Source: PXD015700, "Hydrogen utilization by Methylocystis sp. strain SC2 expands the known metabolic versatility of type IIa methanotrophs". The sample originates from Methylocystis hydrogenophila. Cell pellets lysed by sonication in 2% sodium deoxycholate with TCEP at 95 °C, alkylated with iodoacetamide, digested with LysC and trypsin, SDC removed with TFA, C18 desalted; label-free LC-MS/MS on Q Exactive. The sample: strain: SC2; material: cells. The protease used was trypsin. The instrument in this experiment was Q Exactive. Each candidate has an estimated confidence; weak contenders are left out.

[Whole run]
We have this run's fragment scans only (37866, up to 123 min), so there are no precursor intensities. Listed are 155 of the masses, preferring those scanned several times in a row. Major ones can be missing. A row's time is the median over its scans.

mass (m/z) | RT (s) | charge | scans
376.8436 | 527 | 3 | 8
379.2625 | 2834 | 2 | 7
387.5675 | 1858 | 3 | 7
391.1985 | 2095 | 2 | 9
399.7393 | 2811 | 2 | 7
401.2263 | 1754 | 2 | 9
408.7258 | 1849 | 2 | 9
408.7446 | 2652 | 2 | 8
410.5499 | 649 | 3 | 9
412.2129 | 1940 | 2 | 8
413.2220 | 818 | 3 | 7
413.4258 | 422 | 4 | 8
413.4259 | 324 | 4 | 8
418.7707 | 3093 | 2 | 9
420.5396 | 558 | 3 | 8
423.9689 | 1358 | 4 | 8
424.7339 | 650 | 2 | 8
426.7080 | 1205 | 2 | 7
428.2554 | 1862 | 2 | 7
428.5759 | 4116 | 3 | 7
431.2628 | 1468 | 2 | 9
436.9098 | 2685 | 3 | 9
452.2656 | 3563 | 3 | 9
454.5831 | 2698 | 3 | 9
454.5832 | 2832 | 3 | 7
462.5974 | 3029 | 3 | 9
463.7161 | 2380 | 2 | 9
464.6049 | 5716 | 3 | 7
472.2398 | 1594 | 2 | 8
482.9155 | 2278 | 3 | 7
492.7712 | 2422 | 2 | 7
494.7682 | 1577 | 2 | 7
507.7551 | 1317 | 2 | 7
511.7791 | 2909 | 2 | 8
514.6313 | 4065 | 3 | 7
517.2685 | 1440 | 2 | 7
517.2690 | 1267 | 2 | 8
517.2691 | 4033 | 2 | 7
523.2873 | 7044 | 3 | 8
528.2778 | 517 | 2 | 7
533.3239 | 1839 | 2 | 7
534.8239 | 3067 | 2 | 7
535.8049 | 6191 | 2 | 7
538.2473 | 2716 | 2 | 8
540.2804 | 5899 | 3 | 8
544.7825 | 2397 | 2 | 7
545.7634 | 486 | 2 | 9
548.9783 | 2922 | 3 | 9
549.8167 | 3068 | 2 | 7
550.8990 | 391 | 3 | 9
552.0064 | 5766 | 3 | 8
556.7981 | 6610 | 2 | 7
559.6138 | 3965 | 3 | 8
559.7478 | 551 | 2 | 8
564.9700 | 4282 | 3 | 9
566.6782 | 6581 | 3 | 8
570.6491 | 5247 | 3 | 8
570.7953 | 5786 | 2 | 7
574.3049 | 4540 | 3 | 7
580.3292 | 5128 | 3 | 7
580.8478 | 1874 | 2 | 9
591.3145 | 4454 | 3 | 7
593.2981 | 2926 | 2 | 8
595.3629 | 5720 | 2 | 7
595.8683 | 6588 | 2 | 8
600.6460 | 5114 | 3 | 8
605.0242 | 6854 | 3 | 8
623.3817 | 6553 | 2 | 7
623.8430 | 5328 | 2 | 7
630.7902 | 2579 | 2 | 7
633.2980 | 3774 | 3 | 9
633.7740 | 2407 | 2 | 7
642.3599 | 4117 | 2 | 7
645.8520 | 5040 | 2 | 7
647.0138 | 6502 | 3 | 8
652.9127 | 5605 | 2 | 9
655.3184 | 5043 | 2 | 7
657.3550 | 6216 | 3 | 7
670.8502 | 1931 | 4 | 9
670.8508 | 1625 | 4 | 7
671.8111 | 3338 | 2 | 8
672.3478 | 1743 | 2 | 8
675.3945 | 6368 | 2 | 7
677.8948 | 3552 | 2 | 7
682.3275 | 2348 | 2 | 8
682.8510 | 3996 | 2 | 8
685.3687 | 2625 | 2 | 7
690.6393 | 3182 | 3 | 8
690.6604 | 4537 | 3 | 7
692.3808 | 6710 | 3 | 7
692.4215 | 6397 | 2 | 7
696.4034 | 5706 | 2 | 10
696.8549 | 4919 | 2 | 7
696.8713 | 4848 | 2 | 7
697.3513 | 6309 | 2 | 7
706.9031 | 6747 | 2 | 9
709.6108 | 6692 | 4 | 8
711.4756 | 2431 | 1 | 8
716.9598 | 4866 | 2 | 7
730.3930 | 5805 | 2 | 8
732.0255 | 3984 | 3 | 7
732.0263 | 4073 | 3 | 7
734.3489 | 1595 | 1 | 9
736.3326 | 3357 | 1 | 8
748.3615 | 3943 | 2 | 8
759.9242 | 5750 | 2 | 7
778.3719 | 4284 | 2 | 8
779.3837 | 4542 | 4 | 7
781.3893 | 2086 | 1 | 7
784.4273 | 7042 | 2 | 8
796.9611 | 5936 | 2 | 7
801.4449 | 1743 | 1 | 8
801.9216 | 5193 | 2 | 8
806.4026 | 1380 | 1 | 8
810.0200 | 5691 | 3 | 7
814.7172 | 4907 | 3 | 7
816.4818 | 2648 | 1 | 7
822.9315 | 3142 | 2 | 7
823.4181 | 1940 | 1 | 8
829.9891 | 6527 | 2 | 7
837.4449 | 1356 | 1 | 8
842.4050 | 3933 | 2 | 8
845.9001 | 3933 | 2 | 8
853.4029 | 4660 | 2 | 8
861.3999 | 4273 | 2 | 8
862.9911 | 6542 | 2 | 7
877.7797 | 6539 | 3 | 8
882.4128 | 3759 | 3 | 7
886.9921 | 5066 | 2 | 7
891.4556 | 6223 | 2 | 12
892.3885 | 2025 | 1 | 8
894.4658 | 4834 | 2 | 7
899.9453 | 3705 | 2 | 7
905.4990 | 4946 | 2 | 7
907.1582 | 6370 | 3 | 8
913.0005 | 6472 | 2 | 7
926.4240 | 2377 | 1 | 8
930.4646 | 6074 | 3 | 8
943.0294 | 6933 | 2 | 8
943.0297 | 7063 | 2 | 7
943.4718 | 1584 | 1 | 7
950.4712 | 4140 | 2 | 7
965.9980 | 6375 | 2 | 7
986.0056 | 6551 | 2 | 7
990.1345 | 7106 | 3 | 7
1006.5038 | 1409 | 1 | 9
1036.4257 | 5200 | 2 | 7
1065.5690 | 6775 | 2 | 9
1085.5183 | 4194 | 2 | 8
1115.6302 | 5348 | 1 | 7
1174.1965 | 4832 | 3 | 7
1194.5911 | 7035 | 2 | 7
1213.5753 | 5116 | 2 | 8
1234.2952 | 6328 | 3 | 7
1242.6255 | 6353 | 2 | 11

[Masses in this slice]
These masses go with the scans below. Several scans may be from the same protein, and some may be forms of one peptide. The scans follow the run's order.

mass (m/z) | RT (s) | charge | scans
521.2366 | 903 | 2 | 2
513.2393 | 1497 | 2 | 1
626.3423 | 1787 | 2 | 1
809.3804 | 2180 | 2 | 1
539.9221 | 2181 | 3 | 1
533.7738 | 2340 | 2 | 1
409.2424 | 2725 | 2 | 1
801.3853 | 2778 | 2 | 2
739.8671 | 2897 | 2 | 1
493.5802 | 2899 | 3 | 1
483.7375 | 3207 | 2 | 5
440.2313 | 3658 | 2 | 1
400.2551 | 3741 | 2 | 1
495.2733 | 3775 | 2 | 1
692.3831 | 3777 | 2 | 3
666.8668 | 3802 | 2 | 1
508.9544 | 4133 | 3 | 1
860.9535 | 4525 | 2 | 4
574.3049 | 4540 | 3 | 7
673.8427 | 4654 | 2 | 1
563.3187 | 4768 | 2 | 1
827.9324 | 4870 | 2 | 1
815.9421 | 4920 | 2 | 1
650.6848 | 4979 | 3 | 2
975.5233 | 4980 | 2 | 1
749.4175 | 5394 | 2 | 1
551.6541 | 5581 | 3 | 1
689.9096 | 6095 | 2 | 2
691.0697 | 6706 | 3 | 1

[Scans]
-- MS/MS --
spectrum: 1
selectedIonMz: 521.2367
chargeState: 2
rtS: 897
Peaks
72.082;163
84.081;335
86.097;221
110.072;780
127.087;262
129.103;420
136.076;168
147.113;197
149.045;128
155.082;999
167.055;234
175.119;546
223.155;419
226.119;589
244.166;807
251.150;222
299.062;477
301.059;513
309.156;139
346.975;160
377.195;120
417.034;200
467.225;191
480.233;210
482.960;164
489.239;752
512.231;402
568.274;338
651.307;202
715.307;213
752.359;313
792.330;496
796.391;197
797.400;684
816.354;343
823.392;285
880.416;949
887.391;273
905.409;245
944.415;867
Labelled peaks: 175.119 [y_1 +R] | 467.225 [y_3 +YE] | 568.274 [y_4 +T] | 715.307 [y_5 +M[Oxidation]] | 816.354 [y_6 +T] | 887.391 [y_7 +A] | 944.415 [y_8 +G] | 155.082 [b_2 +PG] | 226.119 [b_3 +A] | 651.307 [y_5-CH4SO] | 752.359 [y_6-CH4SO] | 823.392 [y_7-CH4SO] | 880.416 [y_8-CH4SO] | 309.156 [b_4-H2O] | 127.087 [a_2] | 489.239 [p-CH4SO^2+] | 512.231 [p-H2O^2+] | 136.076 [imm(Y)]
Best match: PGATM[Oxidation]TYER, high, 99%

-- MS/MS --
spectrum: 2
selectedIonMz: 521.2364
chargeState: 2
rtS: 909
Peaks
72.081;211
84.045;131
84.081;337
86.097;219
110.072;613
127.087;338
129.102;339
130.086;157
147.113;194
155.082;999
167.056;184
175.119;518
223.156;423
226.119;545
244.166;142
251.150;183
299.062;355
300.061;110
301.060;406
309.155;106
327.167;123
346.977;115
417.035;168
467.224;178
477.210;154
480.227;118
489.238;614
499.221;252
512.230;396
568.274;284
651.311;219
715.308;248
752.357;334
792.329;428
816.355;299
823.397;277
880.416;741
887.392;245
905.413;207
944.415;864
Same precursor as scan 1 and at about the same time. Recurring here: scan 1's b_3, y_1, y_3, y_4, y_5, y_6, y_7 and y_8.
Labelled peaks: 175.119 [y_1 +R] | 467.224 [y_3 +YE] | 568.274 [y_4 +T] | 715.308 [y_5 +M[Oxidation]] | 816.355 [y_6 +T] | 887.392 [y_7 +A] | 944.415 [y_8 +G] | 155.082 [b_2 +PG] | 226.119 [b_3 +A] | 327.167 [b_4 +T] | 651.311 [y_5-CH4SO] | 752.357 [y_6-CH4SO] | 823.397 [y_7-CH4SO] | 880.416 [y_8-CH4SO] | 309.155 [b_4-H2O] | 127.087 [a_2] | 489.238 [p-CH4SO^2+] | 512.230 [p-H2O^2+] | 84.045 [imm(E-H2O)]
Best match: PGATM[Oxidation]TYER, high, 99%

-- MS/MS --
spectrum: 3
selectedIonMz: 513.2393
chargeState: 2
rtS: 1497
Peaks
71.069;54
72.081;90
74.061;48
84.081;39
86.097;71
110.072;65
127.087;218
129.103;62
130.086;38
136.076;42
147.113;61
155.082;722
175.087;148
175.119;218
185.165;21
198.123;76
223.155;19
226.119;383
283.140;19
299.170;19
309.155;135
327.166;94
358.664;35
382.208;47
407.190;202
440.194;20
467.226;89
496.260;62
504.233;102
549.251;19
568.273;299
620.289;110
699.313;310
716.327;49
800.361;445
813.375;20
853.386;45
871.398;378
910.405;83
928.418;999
Against scan 2, the neutral mass is about 15.99 Da lighter. Shared peaks include that scan's b_2, b_3, b_4, y_1, y_3 and y_4. Shifted by that mass: that scan's y_5 to 699.313, y_6 to 800.361, y_7 to 871.398, y_8 to 928.418.
Labelled peaks: 175.119 [y_1 +R] | 467.226 [y_3 +YE] | 568.273 [y_4 +T] | 699.313 [y_5 +M] | 800.361 [y_6 +T] | 871.398 [y_7 +A] | 928.418 [y_8 +G] | 155.082 [b_2 +PG] | 226.119 [b_3 +A] | 327.166 [b_4 +T] | 853.386 [y_7-H2O] | 910.405 [y_8-H2O] | 309.155 [b_4-H2O] | 440.194 [b_5-H2O] | 127.087 [a_2] | 198.123 [a_3] | 299.170 [a_4] | 504.233 [p-H2O^2+] | 74.061 [imm(T)] | 136.076 [imm(Y)]
Best match: PGATMTYER, high, 99%

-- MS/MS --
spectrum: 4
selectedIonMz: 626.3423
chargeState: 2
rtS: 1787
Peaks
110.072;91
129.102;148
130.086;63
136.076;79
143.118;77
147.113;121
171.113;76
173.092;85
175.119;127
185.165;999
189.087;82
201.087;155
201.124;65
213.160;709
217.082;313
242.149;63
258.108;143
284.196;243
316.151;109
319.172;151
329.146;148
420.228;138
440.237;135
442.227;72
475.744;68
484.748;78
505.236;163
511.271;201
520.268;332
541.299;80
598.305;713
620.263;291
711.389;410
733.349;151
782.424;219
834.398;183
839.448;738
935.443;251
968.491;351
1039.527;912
Labelled peaks: nothing assigned
Best match: no peptide assigned

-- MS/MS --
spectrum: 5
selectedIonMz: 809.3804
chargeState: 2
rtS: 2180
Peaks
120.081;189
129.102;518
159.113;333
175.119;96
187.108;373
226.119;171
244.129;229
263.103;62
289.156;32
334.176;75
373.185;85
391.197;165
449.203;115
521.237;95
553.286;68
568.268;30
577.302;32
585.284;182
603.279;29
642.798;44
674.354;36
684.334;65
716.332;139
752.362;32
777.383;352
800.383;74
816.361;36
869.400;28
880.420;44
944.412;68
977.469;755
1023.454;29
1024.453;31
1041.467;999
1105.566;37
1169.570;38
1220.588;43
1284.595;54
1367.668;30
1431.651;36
Against scan 1, this peptide measures about 576.29 Da heavier. The peaks in common include that scan's y_1, y_4, y_6 and y_8.
Labelled peaks: 175.119 [y_1 +R] | 568.268 [y_4 +TYE] | 816.361 [y_6 +TM[Oxidation]] | 944.412 [y_8 +GA] | 1041.467 [y_9 +P] | 521.237 [y_9^2+] | 1169.570 [y_10 +K] | 585.284 [y_10^2+] | 1284.595 [y_11 +D] | 642.798 [y_11^2+] | 1431.651 [y_12 +F] | 716.332 [y_12^2+] | 187.108 [b_2 +SV] | 334.176 [b_3 +F] | 449.203 [b_4 +D] | 577.302 [b_5 +K] | 674.354 [b_6 +P] | 752.362 [y_6-CH4SO] | 880.420 [y_8-CH4SO] | 977.469 [y_9-CH4SO] | 1023.454 [y_9-H2O] | 1105.566 [y_10-CH4SO] | 553.286 [y_10-CH4SO^2+] | 1220.588 [y_11-CH4SO] | 684.334 [y_12-CH4SO^2+] | 159.113 [a_2] | 777.383 [p-CH4SO^2+] | 800.383 [p-H2O^2+] | 226.119 [PGA internal] | 244.129 [DK internal] | 263.103 [FD internal] | 391.197 [FDK internal] | 120.081 [imm(F)] | 1024.453 [y_9-H2O isotope]
Best match: SVFDKPGATM[Oxidation]TYER, high, 99%

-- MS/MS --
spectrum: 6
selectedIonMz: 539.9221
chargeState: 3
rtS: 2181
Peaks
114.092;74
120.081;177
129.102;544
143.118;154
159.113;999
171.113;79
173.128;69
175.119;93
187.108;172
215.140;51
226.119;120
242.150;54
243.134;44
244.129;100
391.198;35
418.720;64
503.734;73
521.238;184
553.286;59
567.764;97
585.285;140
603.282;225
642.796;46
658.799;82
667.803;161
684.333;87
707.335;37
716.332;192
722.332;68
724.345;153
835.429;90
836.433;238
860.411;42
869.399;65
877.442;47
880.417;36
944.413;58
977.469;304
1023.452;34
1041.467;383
Same neutral mass as scan 5, in a different charge state and at about the same time. The peaks in common include that scan's b_2, y_1, y_8, y_9, y_9^2+, y_10^2+, y_11^2+ and y_12^2+.
Labelled peaks: 175.119 [y_1 +R] | 944.413 [y_8] | 1041.467 [y_9 +P] | 521.238 [y_9^2+] | 585.285 [y_10^2+ +K] | 642.796 [y_11^2+ +D] | 716.332 [y_12^2+ +F] | 187.108 [b_2 +SV] | 722.332 [b_13^2+] | 880.417 [y_8-CH4SO] | 977.469 [y_9-CH4SO] | 1023.452 [y_9-H2O] | 553.286 [y_10-CH4SO^2+] | 684.333 [y_12-CH4SO^2+] | 567.764 [b_11-NH3^2+] | 159.113 [a_2] | 226.119 [PGA internal] | 244.129 [DK internal] | 391.198 [FDK internal] | 120.081 [imm(F)]
Best match: SVFDKPGATM[Oxidation]TYER, fairly high, 90%

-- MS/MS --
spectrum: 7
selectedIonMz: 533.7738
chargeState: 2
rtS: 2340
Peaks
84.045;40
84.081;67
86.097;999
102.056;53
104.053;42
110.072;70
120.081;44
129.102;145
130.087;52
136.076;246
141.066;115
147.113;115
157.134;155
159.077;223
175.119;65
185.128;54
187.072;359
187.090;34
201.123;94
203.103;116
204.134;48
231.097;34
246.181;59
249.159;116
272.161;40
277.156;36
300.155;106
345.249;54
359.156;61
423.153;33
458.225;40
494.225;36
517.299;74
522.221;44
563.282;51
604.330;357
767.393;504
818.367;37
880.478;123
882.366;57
Labelled peaks: 147.113 [y_1 +K] | 246.181 [y_2 +V] | 345.249 [y_3 +V] | 517.299 [y_5 +GD] | 604.330 [y_6 +S] | 767.393 [y_7 +Y] | 880.478 [y_8 +I] | 187.072 [b_2 +GE] | 300.155 [b_3 +I] | 129.102 [y_1-H2O] | 130.087 [y_1-NH3] | 159.077 [a_2] | 272.161 [a_3] | 249.159 [IY-CO internal] | 277.156 [IY internal] | 359.156 [SGDV internal] | 423.153 [YSGD internal] | 84.045 [imm(E-H2O)] | 84.081 [imm(K-NH3)] | 86.097 [imm(L/I)] | 102.056 [imm(E)] | 136.076 [imm(Y)]
Best match: GEIYSGDVVK, high, 99%

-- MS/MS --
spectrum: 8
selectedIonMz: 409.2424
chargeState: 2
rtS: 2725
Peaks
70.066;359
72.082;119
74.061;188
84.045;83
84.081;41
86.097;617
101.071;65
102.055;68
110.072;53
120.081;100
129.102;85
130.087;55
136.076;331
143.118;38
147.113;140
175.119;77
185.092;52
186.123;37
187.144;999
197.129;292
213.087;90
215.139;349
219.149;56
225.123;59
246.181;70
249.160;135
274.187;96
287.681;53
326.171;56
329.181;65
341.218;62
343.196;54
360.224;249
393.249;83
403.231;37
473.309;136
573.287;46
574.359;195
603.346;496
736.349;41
Labelled peaks: 147.113 [y_1 +K] | 246.181 [y_2 +V] | 360.224 [y_3 +N] | 473.309 [y_4 +I] | 574.359 [y_5 +T] | 287.681 [y_5^2+] | 129.102 [y_1-H2O] | 130.087 [y_1-NH3] | 343.196 [y_3-NH3] | 225.123 [b_2-H2O] | 326.171 [b_3-H2O] | 102.055 [a_1] | 215.139 [a_2] | 329.181 [TIN internal] | 72.082 [imm(V)] | 74.061 [imm(T)] | 84.045 [imm(E-H2O)] | 84.081 [imm(K-NH3)] | 86.097 [imm(L/I)]
Best match: ELTINVK via the M+1 peak, fairly high, 90%

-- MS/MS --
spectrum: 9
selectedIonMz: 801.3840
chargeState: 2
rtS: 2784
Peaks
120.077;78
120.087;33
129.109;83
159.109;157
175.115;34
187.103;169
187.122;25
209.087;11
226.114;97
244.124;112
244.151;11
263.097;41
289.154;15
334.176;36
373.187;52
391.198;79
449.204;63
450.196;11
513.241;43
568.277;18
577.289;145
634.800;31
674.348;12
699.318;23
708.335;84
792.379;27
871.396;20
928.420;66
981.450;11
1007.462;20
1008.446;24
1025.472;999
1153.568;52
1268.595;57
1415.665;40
Relative to scan 6, the neutral mass is about 15.99 Da lighter. Moved by the same mass, divided by the ion's charge: that scan's y_8 to 928.420, y_9 to 1025.472, y_9^2+ to 513.241, y_11^2+ to 634.800, y_12^2+ to 708.335.
Labelled peaks: 568.277 [y_4] | 699.318 [y_5 +M] | 871.396 [y_7 +AT] | 928.420 [y_8 +G] | 1025.472 [y_9 +P] | 513.241 [y_9^2+] | 1153.568 [y_10 +K] | 1268.595 [y_11 +D] | 634.800 [y_11^2+] | 1415.665 [y_12 +F] | 708.335 [y_12^2+] | 334.176 [b_3 +SVF] | 449.204 [b_4 +D] | 674.348 [b_6 +KP] | 450.196 [y_3-NH3] | 1007.462 [y_9-H2O] | 1008.446 [y_9-NH3] | 792.379 [p-H2O^2+] | 391.198 [FDK internal]
Best match: SVFDKPGATMTYER, high, 99%

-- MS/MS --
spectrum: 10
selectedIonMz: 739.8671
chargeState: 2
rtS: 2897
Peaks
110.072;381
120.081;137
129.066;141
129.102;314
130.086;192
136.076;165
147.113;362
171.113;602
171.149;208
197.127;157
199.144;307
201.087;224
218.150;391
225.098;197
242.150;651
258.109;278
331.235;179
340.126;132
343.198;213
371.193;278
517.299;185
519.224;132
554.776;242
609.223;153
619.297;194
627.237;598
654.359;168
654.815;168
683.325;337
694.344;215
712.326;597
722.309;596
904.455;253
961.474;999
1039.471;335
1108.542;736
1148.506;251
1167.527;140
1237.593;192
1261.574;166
Labelled peaks: 147.113 [y_1 +K] | 218.150 [y_2 +A] | 331.235 [y_3 +I] | 517.299 [y_5 +GE] | 654.359 [y_6 +H] | 904.455 [y_8 +YS] | 961.474 [y_9 +G] | 1108.542 [y_10 +F] | 554.776 [y_10^2+] | 1237.593 [y_11 +E] | 619.297 [y_11^2+] | 654.815 [y_12^2+ +A] | 683.325 [y_13^2+ +G] | 171.113 [b_2 +LG] | 242.150 [b_3 +A] | 371.193 [b_4 +E] | 1148.506 [b_11] | 1261.574 [b_12 +I] | 129.102 [y_1-H2O] | 130.086 [y_1-NH3] | 343.198 [a_4] | 129.066 [GA internal] | 201.087 [AE internal] | 225.098 [SH internal] | 258.109 [GAE internal] | 110.072 [imm(H)] | 120.081 [imm(F)] | 136.076 [imm(Y)]
Best match: LGAEFGYSHGEIAK, high, 99%

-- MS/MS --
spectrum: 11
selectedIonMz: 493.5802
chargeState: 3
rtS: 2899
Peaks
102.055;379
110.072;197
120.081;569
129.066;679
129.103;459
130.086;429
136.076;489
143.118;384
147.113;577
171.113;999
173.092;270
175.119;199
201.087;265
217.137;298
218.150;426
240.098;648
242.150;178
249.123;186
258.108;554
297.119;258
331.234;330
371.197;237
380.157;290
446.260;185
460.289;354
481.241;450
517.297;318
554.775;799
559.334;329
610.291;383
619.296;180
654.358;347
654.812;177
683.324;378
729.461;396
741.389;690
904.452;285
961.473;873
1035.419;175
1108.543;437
The same neutral mass as scan 10, in a different charge state and at about the same time. The peaks in common include that scan's y_6, y_8, y_9, y_10, y_10^2+, y_11^2+, y_12^2+ and y_13^2+.
Labelled peaks: 147.113 [y_1 +K] | 218.150 [y_2 +A] | 331.234 [y_3 +I] | 517.297 [y_5 +GE] | 654.358 [y_6 +H] | 741.389 [y_7 +S] | 904.452 [y_8 +Y] | 961.473 [y_9 +G] | 481.241 [y_9^2+] | 1108.543 [y_10 +F] | 554.775 [y_10^2+] | 619.296 [y_11^2+ +E] | 654.812 [y_12^2+ +A] | 683.324 [y_13^2+ +G] | 171.113 [b_2 +LG] | 242.150 [b_3 +A] | 371.197 [b_4 +E] | 129.103 [y_1-H2O] | 130.086 [y_1-NH3] | 610.291 [y_11-H2O^2+] | 143.118 [a_2] | 129.066 [GA internal] | 173.092 [AE-CO internal] | 201.087 [AE internal] | 240.098 [GAE-H2O internal] | 258.108 [GAE internal] | 102.055 [imm(E)] | 110.072 [imm(H)] | 120.081 [imm(F)] | 136.076 [imm(Y)]
Best match: LGAEFGYSHGEIAK, high, 99%

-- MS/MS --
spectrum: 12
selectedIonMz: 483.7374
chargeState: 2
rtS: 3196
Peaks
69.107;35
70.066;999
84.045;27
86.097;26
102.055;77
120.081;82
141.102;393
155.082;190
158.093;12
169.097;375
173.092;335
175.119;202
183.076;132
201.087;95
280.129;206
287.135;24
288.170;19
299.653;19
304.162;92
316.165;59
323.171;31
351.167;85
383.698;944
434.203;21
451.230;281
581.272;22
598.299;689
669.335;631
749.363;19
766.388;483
Labelled peaks: 175.119 [y_1 +R] | 304.162 [y_2 +E] | 451.230 [y_3 +F] | 598.299 [y_4 +F] | 299.653 [y_4^2+] | 669.335 [y_5 +A] | 766.388 [y_6 +P] | 383.698 [y_6^2+] | 201.087 [b_2 +EA] | 158.093 [y_1-NH3] | 287.135 [y_2-NH3] | 434.203 [y_3-NH3] | 581.272 [y_4-NH3] | 749.363 [y_6-NH3] | 183.076 [b_2-H2O] | 280.129 [b_3-H2O] | 351.167 [b_4-H2O] | 102.055 [a_1] | 173.092 [a_2] | 141.102 [AP-CO internal] | 169.097 [AP internal] | 316.165 [PAF internal] | 70.066 [imm(P)] | 84.045 [imm(E-H2O)] | 120.081 [imm(F)]
Best match: EAPAFFER, high, 99%

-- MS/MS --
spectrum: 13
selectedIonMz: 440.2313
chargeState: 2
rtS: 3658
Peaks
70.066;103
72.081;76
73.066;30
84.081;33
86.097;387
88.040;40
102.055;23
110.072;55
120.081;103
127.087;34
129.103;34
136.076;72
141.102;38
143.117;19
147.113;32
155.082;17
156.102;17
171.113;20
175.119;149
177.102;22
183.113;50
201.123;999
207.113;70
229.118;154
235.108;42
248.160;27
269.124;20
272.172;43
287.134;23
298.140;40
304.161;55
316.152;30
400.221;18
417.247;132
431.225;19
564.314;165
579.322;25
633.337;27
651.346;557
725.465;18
Labelled peaks: 175.119 [y_1 +R] | 304.161 [y_2 +E] | 417.247 [y_3 +I] | 564.314 [y_4 +F] | 651.346 [y_5 +S] | 229.118 [b_2 +DL] | 316.152 [b_3 +S] | 287.134 [y_2-NH3] | 400.221 [y_3-NH3] | 633.337 [y_5-H2O] | 298.140 [b_3-H2O] | 88.040 [a_1] | 201.123 [a_2] | 431.225 [p-H2O^2+] | 207.113 [SF-CO internal] | 235.108 [SF internal] | 86.097 [imm(L/I)] | 102.055 [imm(E)] | 120.081 [imm(F)]
Best match: DLSFIER, high, 98%

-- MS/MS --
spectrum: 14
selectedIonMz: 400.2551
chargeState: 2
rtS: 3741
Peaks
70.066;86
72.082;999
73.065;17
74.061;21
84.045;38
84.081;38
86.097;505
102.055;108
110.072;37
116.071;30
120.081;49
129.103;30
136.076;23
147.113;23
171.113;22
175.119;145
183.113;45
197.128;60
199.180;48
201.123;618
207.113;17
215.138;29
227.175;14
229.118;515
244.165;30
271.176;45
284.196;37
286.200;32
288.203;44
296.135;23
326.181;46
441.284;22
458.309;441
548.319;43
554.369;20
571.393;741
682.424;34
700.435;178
Labelled peaks: 175.119 [y_1 +R] | 288.203 [y_2 +L] | 458.309 [y_4 +GL] | 571.393 [y_5 +I] | 286.200 [y_5^2+] | 700.435 [y_6 +E] | 229.118 [b_2 +VE] | 271.176 [y_2-NH3] | 441.284 [y_4-NH3] | 554.369 [y_5-NH3] | 682.424 [y_6-H2O] | 201.123 [a_2] | 171.113 [IG internal] | 199.180 [LL-CO internal] | 227.175 [LL internal] | 284.196 [IGL internal] | 72.082 [imm(V)] | 84.045 [imm(E-H2O)] | 86.097 [imm(L/I)] | 102.055 [imm(E)]
Best match: VEIGLLR, fairly high, 85%

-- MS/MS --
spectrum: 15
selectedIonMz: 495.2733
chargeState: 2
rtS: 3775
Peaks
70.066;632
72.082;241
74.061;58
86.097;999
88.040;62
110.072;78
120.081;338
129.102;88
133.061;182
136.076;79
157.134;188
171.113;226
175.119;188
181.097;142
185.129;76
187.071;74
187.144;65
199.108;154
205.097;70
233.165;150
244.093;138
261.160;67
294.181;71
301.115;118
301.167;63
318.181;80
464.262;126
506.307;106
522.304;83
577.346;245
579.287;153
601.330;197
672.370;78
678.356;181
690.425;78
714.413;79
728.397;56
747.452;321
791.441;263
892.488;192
Labelled peaks: 175.119 [y_1 +R] | 464.262 [y_4 +FAA] | 579.287 [y_5 +D] | 678.356 [y_6 +V] | 791.441 [y_7 +L] | 892.488 [y_8 +T] | 199.108 [b_2 +PT] | 181.097 [b_2-H2O] | 294.181 [b_3-H2O] | 171.113 [a_2] | 70.066 [imm(P)] | 72.082 [imm(V)] | 74.061 [imm(T)] | 86.097 [imm(L/I)] | 88.040 [imm(D)] | 120.081 [imm(F)]
Best match: PTLVDFAAR, high, 99%

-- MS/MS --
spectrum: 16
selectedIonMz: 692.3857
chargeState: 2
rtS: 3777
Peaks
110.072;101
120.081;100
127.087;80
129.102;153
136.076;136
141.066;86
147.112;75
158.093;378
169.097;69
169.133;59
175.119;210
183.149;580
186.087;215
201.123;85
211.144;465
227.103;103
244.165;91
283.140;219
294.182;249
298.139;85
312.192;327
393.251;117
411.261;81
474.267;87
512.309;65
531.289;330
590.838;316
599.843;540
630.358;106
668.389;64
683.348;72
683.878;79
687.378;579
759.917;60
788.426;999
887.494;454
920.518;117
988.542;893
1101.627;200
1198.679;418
Labelled peaks: 175.119 [y_1 +R] | 474.267 [y_4 +GLE] | 531.289 [y_5 +G] | 630.358 [y_6 +V] | 687.378 [y_7 +G] | 788.426 [y_8 +T] | 887.494 [y_9 +V] | 988.542 [y_10 +T] | 1101.627 [y_11 +L] | 1198.679 [y_12 +P] | 599.843 [y_12^2+] | 186.087 [b_2 +NA] | 283.140 [b_3 +P] | 590.838 [y_12-H2O^2+] | 158.093 [a_2] | 169.097 [AP internal] | 183.149 [PL-CO internal] | 201.123 [TV internal] | 211.144 [PL internal] | 294.182 [PLT-H2O internal] | 312.192 [PLT internal] | 411.261 [PLTV internal] | 512.309 [PLTVT internal]
Best match: NAPLTVTGVGGLER, high, 99%

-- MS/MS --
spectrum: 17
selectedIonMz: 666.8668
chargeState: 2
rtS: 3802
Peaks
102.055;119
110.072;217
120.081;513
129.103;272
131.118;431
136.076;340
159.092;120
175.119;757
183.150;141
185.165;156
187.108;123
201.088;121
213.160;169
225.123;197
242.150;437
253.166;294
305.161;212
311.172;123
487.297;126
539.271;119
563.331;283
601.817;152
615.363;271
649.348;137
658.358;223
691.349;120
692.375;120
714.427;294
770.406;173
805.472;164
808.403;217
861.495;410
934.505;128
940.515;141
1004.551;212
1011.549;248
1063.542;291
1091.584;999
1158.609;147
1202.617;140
Labelled peaks: 175.119 [y_1 +R] | 563.331 [y_5] | 692.375 [y_6 +E] | 934.505 [y_8 +EL] | 1063.542 [y_9 +E] | 770.406 [b_6] | 940.515 [b_8 +GL] | 1011.549 [b_9 +A] | 1158.609 [b_10 +F] | 305.161 [y_2-NH3] | 1202.617 [y_10-NH3] | 601.817 [y_10-NH3^2+] | 253.166 [b_2-NH3] | 658.358 [p-NH3^2+] | 242.150 [GLA internal] | 102.055 [imm(E)] | 120.081 [imm(F)]
Best match: LREELEGLAFR, high, 99%

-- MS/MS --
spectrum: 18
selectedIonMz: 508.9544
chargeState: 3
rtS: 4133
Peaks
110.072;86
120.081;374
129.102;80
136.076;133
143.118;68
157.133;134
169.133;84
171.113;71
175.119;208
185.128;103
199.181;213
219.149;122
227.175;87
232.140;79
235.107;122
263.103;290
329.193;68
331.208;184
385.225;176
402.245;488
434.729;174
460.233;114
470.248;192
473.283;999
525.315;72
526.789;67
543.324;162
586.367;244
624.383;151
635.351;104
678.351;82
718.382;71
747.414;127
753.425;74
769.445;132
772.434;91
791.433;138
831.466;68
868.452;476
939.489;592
Labelled peaks: 175.119 [y_1 +R] | 232.140 [y_2 +G] | 331.208 [y_3 +V] | 402.245 [y_4 +A] | 473.283 [y_5 +A] | 586.367 [y_6 +L] | 772.434 [y_8 +DA] | 185.128 [b_2 +LA] | 525.315 [b_5 +RPS] | 624.383 [b_6 +V] | 753.425 [b_7 +E] | 868.452 [b_8 +D] | 434.729 [b_8^2+] | 939.489 [b_9 +A] | 470.248 [b_9^2+] | 526.789 [b_10^2+ +L] | 157.133 [a_2] | 143.118 [AV-CO internal] | 171.113 [AV internal]
Best match: LARPSVEDALAAVGR, high, 99%

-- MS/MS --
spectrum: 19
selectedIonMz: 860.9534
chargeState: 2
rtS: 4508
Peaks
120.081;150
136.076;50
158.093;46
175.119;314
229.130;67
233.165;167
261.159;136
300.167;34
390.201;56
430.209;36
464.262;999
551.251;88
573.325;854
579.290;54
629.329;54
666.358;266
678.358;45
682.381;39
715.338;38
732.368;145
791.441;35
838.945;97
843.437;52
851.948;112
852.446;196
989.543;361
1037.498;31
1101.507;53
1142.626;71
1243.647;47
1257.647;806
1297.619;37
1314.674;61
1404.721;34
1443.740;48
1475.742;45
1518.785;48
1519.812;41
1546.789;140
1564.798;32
Against scan 15, the neutral mass is about 731.36 Da heavier. Recurring here: that scan's y_1, y_4, y_5, y_6 and y_7.
Labelled peaks: 175.119 [y_1 +R] | 464.262 [y_4 +FAA] | 579.290 [y_5 +D] | 678.358 [y_6 +V] | 791.441 [y_7 +L] | 989.543 [y_9 +PT] | 573.325 [y_10^2+ +R] | 666.358 [y_12^2+ +AD] | 261.159 [b_2 +FL] | 390.201 [b_3 +E] | 732.368 [b_6 +ADR] | 1142.626 [b_10] | 1257.647 [b_11 +D] | 629.329 [b_11^2+] | 1404.721 [b_12 +F] | 1475.742 [b_13 +A] | 1546.789 [b_14 +A] | 158.093 [y_1-NH3] | 229.130 [y_2-NH3] | 300.167 [y_3-NH3] | 1243.647 [y_11-NH3] | 1314.674 [y_12-NH3] | 715.338 [b_6-NH3] | 233.165 [a_2] | 851.948 [p-H2O^2+] | 852.446 [p-NH3^2+] | 120.081 [imm(F)]
Best match: FLEADRPTLVDFAAR, high, 99%

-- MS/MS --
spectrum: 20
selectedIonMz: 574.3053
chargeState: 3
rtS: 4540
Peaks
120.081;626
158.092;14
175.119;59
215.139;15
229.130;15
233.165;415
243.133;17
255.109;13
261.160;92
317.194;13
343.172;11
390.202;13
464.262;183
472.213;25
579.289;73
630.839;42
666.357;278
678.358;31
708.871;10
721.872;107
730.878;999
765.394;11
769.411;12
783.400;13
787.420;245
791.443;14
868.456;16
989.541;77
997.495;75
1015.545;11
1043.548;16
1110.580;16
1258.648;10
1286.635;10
Same neutral mass as scan 19, in a different charge state. Recurring here: scan 19's b_3, y_1, y_4, y_5, y_6, y_7, y_9 and y_12^2+.
Labelled peaks: 175.119 [y_1 +R] | 317.194 [y_3 +AA] | 464.262 [y_4 +F] | 579.289 [y_5 +D] | 678.358 [y_6 +V] | 791.443 [y_7 +L] | 989.541 [y_9 +PT] | 630.839 [y_11^2+ +DR] | 666.357 [y_12^2+ +A] | 730.878 [y_13^2+ +E] | 787.420 [y_14^2+ +L] | 261.160 [b_2 +FL] | 390.202 [b_3 +E] | 1043.548 [b_9] | 158.092 [y_1-NH3] | 229.130 [y_2-NH3] | 721.872 [y_13-H2O^2+] | 233.165 [a_2] | 215.139 [TL internal] | 243.133 [LE internal] | 343.172 [ADR internal] | 472.213 [EADR internal] | 120.081 [imm(F)]
Best match: FLEADRPTLVDFAAR, high, 99%

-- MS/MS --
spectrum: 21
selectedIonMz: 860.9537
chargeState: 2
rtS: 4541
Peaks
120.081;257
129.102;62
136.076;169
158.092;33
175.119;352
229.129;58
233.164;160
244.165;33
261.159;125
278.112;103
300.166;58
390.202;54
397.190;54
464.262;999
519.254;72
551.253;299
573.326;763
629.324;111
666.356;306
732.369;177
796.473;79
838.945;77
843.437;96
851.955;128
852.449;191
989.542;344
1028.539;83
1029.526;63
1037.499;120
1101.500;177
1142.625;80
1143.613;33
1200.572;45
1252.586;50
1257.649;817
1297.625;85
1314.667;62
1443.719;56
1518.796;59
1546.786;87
The same precursor as scan 19. Recurring here: that scan's b_11, b_11^2+, b_14, y_1, y_4, y_9, y_10^2+ and y_12^2+.
Labelled peaks: 175.119 [y_1 +R] | 464.262 [y_4 +FAA] | 989.542 [y_9] | 573.326 [y_10^2+ +R] | 666.356 [y_12^2+ +AD] | 261.159 [b_2 +FL] | 390.202 [b_3 +E] | 732.369 [b_6 +ADR] | 1142.625 [b_10] | 1257.649 [b_11 +D] | 629.324 [b_11^2+] | 1546.786 [b_14 +FAA] | 158.092 [y_1-NH3] | 229.129 [y_2-NH3] | 300.166 [y_3-NH3] | 1443.719 [y_13-NH3] | 233.164 [a_2] | 1518.796 [a_14] | 851.955 [p-H2O^2+] | 852.449 [p-NH3^2+] | 120.081 [imm(F)]
Best match: FLEADRPTLVDFAAR, high, 99%

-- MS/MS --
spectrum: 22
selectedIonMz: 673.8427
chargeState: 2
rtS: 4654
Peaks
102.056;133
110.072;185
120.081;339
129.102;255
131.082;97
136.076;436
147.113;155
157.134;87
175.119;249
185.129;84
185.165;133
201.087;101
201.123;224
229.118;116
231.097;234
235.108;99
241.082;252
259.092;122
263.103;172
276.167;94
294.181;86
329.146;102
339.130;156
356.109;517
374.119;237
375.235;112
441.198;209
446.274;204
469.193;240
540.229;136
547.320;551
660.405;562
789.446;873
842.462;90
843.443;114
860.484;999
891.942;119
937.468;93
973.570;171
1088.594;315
Labelled peaks: 175.119 [y_1 +R] | 375.235 [y_3 +SI] | 446.274 [y_4 +A] | 547.320 [y_5 +T] | 660.405 [y_6 +L] | 789.446 [y_7 +E] | 860.484 [y_8 +A] | 973.570 [y_9 +L] | 1088.594 [y_10 +D] | 259.092 [b_2 +EE] | 374.119 [b_3 +D] | 241.082 [b_2-H2O] | 356.109 [b_3-H2O] | 469.193 [b_4-H2O] | 540.229 [b_5-H2O] | 102.056 [a_1] | 231.097 [a_2] | 157.134 [LA-CO internal] | 185.129 [LA internal] | 201.087 [AE internal] | 201.123 [SI internal] | 229.118 [DL internal]
Best match: EEDLAELTASIR, high, 99%

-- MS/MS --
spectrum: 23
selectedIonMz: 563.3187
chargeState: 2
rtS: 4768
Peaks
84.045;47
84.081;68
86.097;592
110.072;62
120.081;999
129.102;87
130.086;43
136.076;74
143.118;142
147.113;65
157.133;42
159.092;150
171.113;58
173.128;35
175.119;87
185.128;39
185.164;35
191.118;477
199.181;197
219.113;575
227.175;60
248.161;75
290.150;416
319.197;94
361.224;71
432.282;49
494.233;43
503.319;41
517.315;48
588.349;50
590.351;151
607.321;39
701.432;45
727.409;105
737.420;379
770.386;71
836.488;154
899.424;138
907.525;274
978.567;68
Labelled peaks: 147.113 [y_1 +K] | 248.161 [y_2 +T] | 319.197 [y_3 +A] | 432.282 [y_4 +L] | 503.319 [y_5 +A] | 590.351 [y_6 +S] | 737.420 [y_7 +F] | 836.488 [y_8 +V] | 907.525 [y_9 +A] | 978.567 [y_10 +A] | 219.113 [b_2 +FA] | 290.150 [b_3 +A] | 129.102 [y_1-H2O] | 130.086 [y_1-NH3] | 191.118 [a_2] | 143.118 [AV-CO internal] | 157.133 [AL-CO internal] | 171.113 [AV internal] | 185.128 [AL internal] | 84.081 [imm(K-NH3)] | 86.097 [imm(L/I)] | 120.081 [imm(F)]
Best match: FAAVFSALATK, high, 99%

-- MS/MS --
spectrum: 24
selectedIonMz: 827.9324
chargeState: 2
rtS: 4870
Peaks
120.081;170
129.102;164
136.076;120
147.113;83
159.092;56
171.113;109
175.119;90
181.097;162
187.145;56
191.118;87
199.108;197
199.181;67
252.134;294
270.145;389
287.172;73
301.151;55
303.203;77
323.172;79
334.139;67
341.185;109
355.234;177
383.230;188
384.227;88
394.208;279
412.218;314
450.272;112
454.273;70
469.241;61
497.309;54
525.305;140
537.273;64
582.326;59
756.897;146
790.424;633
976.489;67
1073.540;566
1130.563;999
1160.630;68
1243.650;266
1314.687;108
Labelled peaks: 147.113 [y_1 +K] | 303.203 [y_3 +GV] | 450.272 [y_4 +F] | 790.424 [y_7 +PGW] | 976.489 [y_9 +GE] | 1073.540 [y_10 +P] | 537.273 [y_10^2+] | 1130.563 [y_11 +G] | 1243.650 [y_12 +I] | 1314.687 [y_13 +A] | 756.897 [y_15^2+ +PT] | 341.185 [b_4] | 412.218 [b_5 +A] | 525.305 [b_6 +I] | 582.326 [b_7 +G] | 129.102 [y_1-H2O] | 323.172 [b_4-H2O] | 394.208 [b_5-H2O] | 384.227 [a_5] | 497.309 [a_6] | 171.113 [IG internal] | 181.097 [PT-H2O internal] | 199.108 [PT internal] | 252.134 [APT-H2O internal] | 270.145 [APT internal] | 383.230 [PTAI internal] | 120.081 [imm(F)] | 159.092 [imm(W)]
Best match: AAPTAIGPGEPGWFGVK, high, 99%

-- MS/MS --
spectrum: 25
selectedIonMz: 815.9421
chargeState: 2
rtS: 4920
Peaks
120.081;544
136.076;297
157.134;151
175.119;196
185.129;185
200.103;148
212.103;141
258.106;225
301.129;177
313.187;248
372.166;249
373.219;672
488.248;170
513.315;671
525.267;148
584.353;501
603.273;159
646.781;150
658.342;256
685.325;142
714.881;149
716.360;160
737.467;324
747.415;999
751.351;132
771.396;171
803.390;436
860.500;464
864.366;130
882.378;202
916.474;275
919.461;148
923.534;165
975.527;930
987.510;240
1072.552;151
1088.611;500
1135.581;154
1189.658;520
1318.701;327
Labelled peaks: 175.119 [y_1 +R] | 513.315 [y_5] | 584.353 [y_6 +A] | 747.415 [y_7 +Y] | 860.500 [y_8 +I] | 975.527 [y_9 +D] | 1088.611 [y_10 +L] | 1189.658 [y_11 +T] | 1318.701 [y_12 +E] | 185.129 [b_2 +IA] | 313.187 [b_3 +Q] | 771.396 [b_7] | 714.881 [y_13-H2O^2+] | 525.267 [b_5-H2O] | 157.134 [a_2] | 200.103 [AQ internal] | 136.076 [imm(Y)]
Best match: IAQETLDIYAPLAGR, high, 99%
Another precursor seems to contribute: M[Oxidation]YVHTSFPNNTFALDLSDPTR, charge 3, m/z 814.72; its peaks: 373.219 [y_3] | 488.248 [y_4] | 803.390 [y_7] | 882.378 [b_7] | 916.474 [y_8] | 987.510 [y_9]

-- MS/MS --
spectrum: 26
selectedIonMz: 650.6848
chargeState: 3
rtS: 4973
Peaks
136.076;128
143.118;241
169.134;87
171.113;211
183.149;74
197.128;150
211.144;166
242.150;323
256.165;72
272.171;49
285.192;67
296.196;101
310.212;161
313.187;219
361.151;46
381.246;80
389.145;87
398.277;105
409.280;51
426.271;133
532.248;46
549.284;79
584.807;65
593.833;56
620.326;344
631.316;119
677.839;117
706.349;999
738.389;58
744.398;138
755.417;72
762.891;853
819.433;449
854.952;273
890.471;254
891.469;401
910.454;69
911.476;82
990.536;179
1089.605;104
Labelled peaks: 272.171 [y_2 +PR] | 549.284 [y_10^2+] | 584.807 [y_11^2+ +A] | 620.326 [y_12^2+ +A] | 677.839 [y_13^2+ +D] | 706.349 [y_14^2+ +G] | 762.891 [y_15^2+ +L] | 819.433 [y_16^2+ +L] | 854.952 [y_17^2+ +A] | 890.471 [y_18^2+ +A] | 171.113 [b_2 +GL] | 242.150 [b_3 +A] | 313.187 [b_4 +A] | 426.271 [b_5 +L] | 143.118 [a_2] | 285.192 [a_4] | 398.277 [a_5] | 256.165 [LAA internal]
Best match: GLAALLGDAAADAAP[Oxidation]VERPR, low, 60%

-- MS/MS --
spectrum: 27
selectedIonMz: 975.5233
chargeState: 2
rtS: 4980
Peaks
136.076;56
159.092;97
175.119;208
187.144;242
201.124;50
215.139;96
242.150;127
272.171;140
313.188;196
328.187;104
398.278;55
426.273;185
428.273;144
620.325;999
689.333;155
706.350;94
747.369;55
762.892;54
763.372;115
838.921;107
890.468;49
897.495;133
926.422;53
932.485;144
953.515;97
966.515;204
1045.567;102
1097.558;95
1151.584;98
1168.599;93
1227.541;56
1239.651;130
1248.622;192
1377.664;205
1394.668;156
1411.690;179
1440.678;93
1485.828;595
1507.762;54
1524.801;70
Labelled peaks: 175.119 [y_1 +R] | 272.171 [y_2 +P] | 428.273 [y_3 +R] | 1097.558 [y_10] | 1168.599 [y_11 +A] | 1239.651 [y_12 +A] | 620.325 [y_12^2+] | 1411.690 [y_14 +GD] | 706.350 [y_14^2+] | 762.892 [y_15^2+ +L] | 890.468 [y_18^2+ +AAL] | 242.150 [b_3 +GLA] | 313.188 [b_4 +A] | 426.273 [b_5 +L] | 1151.584 [y_11-NH3] | 1394.668 [y_14-NH3] | 1507.762 [y_15-NH3] | 398.278 [a_5] | 966.515 [p-H2O^2+]
Best match: GLAALLGDAAADAAP[Oxidation]VERPR, medium, 65%

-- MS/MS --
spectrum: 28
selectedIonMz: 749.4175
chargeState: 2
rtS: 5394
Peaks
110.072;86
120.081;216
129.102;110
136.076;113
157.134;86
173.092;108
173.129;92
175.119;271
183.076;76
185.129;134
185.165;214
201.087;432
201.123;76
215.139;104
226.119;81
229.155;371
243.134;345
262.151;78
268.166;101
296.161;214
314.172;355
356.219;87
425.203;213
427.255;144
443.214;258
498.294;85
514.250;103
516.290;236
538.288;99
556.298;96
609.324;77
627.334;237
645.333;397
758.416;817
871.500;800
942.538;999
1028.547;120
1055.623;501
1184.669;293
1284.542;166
Labelled peaks: 175.119 [y_1 +R] | 516.290 [y_4 +NVQ] | 645.333 [y_5 +E] | 758.416 [y_6 +I] | 871.500 [y_7 +I] | 942.538 [y_8 +A] | 1055.623 [y_9 +L] | 1184.669 [y_10 +E] | 201.087 [b_2 +EA] | 314.172 [b_3 +L] | 443.214 [b_4 +E] | 556.298 [b_5 +L] | 627.334 [b_6 +A] | 183.076 [b_2-H2O] | 296.161 [b_3-H2O] | 425.203 [b_4-H2O] | 538.288 [b_5-H2O] | 609.324 [b_6-H2O] | 173.092 [a_2] | 157.134 [AL-CO internal] | 185.129 [AL internal] | 215.139 [LE-CO internal] | 243.134 [LE internal] | 356.219 [LEL internal] | 427.255 [ALEL internal]
Best match: EALELAIIENVQR, fairly high, 90%; alternatively EALEIAIIENVQR, very low, 5%
These differ only by I and L, which have the same mass.

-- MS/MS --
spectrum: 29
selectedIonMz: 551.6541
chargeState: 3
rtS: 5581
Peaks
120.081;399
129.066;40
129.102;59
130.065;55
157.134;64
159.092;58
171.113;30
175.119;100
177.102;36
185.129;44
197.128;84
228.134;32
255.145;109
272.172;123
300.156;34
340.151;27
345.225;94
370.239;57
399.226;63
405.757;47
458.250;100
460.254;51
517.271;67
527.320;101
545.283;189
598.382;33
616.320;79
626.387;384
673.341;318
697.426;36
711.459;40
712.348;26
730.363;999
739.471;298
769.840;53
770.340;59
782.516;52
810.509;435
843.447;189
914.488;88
Labelled peaks: 175.119 [y_1 +R] | 272.172 [y_2 +P] | 458.250 [y_3 +W] | 545.283 [y_4 +S] | 616.320 [y_5 +A] | 673.341 [y_6 +G] | 730.363 [y_7 +G] | 843.447 [y_8 +L] | 914.488 [y_9 +A] | 527.320 [b_5] | 626.387 [b_6 +V] | 739.471 [b_7 +L] | 370.239 [b_7^2+] | 810.509 [b_8 +A] | 405.757 [b_8^2+] | 255.145 [y_2-NH3] | 712.348 [y_7-H2O] | 782.516 [a_8] | 129.066 [GA internal] | 157.134 [AL-CO internal] | 171.113 [LG internal] | 185.129 [AL internal] | 228.134 [LGG internal] | 300.156 [DAL internal] | 399.226 [VDAL internal] | 159.092 [imm(W)]
Best match: KVDALVLALGGASWPR, high, 99%

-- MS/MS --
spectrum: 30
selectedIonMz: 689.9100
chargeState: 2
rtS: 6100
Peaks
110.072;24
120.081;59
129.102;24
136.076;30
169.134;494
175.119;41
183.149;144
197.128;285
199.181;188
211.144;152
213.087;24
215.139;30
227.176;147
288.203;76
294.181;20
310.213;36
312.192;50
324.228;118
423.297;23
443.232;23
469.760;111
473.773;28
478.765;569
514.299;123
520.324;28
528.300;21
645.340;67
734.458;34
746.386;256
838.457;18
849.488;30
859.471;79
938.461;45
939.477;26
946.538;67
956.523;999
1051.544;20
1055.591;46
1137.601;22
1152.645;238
Labelled peaks: nothing assigned
Best match: no confident match

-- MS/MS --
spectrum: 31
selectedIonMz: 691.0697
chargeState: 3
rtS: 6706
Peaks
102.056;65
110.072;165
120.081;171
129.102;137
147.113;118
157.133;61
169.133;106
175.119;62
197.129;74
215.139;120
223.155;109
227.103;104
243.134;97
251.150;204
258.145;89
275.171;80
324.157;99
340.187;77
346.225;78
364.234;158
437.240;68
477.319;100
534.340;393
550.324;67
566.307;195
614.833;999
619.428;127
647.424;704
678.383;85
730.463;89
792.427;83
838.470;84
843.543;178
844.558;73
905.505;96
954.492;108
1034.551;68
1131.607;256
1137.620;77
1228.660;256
Labelled peaks: nothing assigned
Best match: none found

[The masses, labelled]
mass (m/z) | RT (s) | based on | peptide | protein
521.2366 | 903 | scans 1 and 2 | PGATM[Oxidation]TYER | mbnB
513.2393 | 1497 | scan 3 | PGATMTYER | mbnB
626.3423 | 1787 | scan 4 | not assigned | -
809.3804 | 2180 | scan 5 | SVFDKPGATM[Oxidation]TYER | mbnB
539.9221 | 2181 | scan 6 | SVFDKPGATM[Oxidation]TYER | mbnB
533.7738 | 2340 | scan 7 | GEIYSGDVVK | GTP pyrophosphokinase rsh (A0A3G8M5R5)
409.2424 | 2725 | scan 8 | ELTINVK via the M+1 peak | Methane monooxygenase/ammonia monooxygenase subunit B (A0ABX6EKH0)
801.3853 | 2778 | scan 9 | SVFDKPGATMTYER | mbnB
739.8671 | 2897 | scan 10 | LGAEFGYSHGEIAK | ParB/RepB/Spo0J family partition protein (A0A3G8M9H1)
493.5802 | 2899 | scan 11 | LGAEFGYSHGEIAK | ParB/RepB/Spo0J family partition protein (A0A3G8M9H1)
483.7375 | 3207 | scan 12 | EAPAFFER | mbnB
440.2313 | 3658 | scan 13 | DLSFIER | repB
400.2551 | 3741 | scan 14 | VEIGLLR | TIGR03862 family flavoprotein (A0ABX6ELD6)
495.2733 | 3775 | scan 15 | PTLVDFAAR | mbnB
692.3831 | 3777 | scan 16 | NAPLTVTGVGGLER | TIGR03862 family flavoprotein (A0ABX6ELD6)
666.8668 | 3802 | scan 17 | LREELEGLAFR | GTP pyrophosphokinase rsh (A0A3G8M5R5)
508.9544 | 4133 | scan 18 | LARPSVEDALAAVGR | GTP pyrophosphokinase rsh (A0A3G8M5R5)
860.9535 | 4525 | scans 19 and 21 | FLEADRPTLVDFAAR | mbnB
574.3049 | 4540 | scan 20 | FLEADRPTLVDFAAR | mbnB
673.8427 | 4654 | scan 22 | EEDLAELTASIR | ParB/RepB/Spo0J family partition protein (A0A3G8M9H1)
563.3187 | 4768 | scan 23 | FAAVFSALATK | repB
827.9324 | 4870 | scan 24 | AAPTAIGPGEPGWFGVK | GTP pyrophosphokinase rsh (A0A3G8M5R5)
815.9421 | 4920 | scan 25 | IAQETLDIYAPLAGR | GTP pyrophosphokinase rsh (A0A3G8M5R5)
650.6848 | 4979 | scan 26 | GLAALLGDAAADAAP[Oxidation]VERPR (uncertain) | ParB/RepB/Spo0J family partition protein (A0A3G8M9H1), if the peptide is right
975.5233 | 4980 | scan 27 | GLAALLGDAAADAAP[Oxidation]VERPR (uncertain) | ParB/RepB/Spo0J family partition protein (A0A3G8M9H1), if the peptide is right
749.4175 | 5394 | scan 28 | EALELAIIENVQR | ParB/RepB/Spo0J family partition protein (A0A3G8M9H1)
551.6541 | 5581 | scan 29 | KVDALVLALGGASWPR | TIGR03862 family flavoprotein (A0ABX6ELD6)
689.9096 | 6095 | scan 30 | not assigned | -
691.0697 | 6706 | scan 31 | not assigned | -

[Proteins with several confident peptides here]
- Scans 1, 2, 3, 5, 6, 9, 12, 15, 19, 20 and 21: 5 peptides of Methanobactin biosynthesis cassette protein MbnB (mbnB, A0ABX6EJ55, Methylocystis rosea). These scans cover residues 60-74, 145-152 and 228-241 of its 275 residues.
- Scans 7, 17, 18, 24 and 25: 5 peptides of GTP pyrophosphokinase rsh (EHO51_11535, A0A3G8M5R5, Methylocystis rosea). These scans cover residues 158-172, 178-188, 517-541 and 553-569 of its 735 residues.
- Scans 10, 11, 22 and 28: 3 peptides of ParB/RepB/Spo0J family partition protein (EHO51_14555, A0A3G8M9H1, Methylocystis rosea). These scans cover residues 54-65, 116-128 and 143-156 of its 293 residues. Scans 26 and 27 may belong here too.
- Scans 13 and 23: 2 peptides of Plasmid partitioning protein RepB (repB, A0ABX6ENK9, Methylocystis rosea). These scans cover residues 164-170 and 261-271 of its 332 residues.
- Scans 14, 16 and 29: 3 peptides of TIGR03862 family flavoprotein (F7D13_06285, A0ABX6ELD6, Methylocystis rosea). These scans cover residues 158-173, 303-309 and 329-342 of its 440 residues.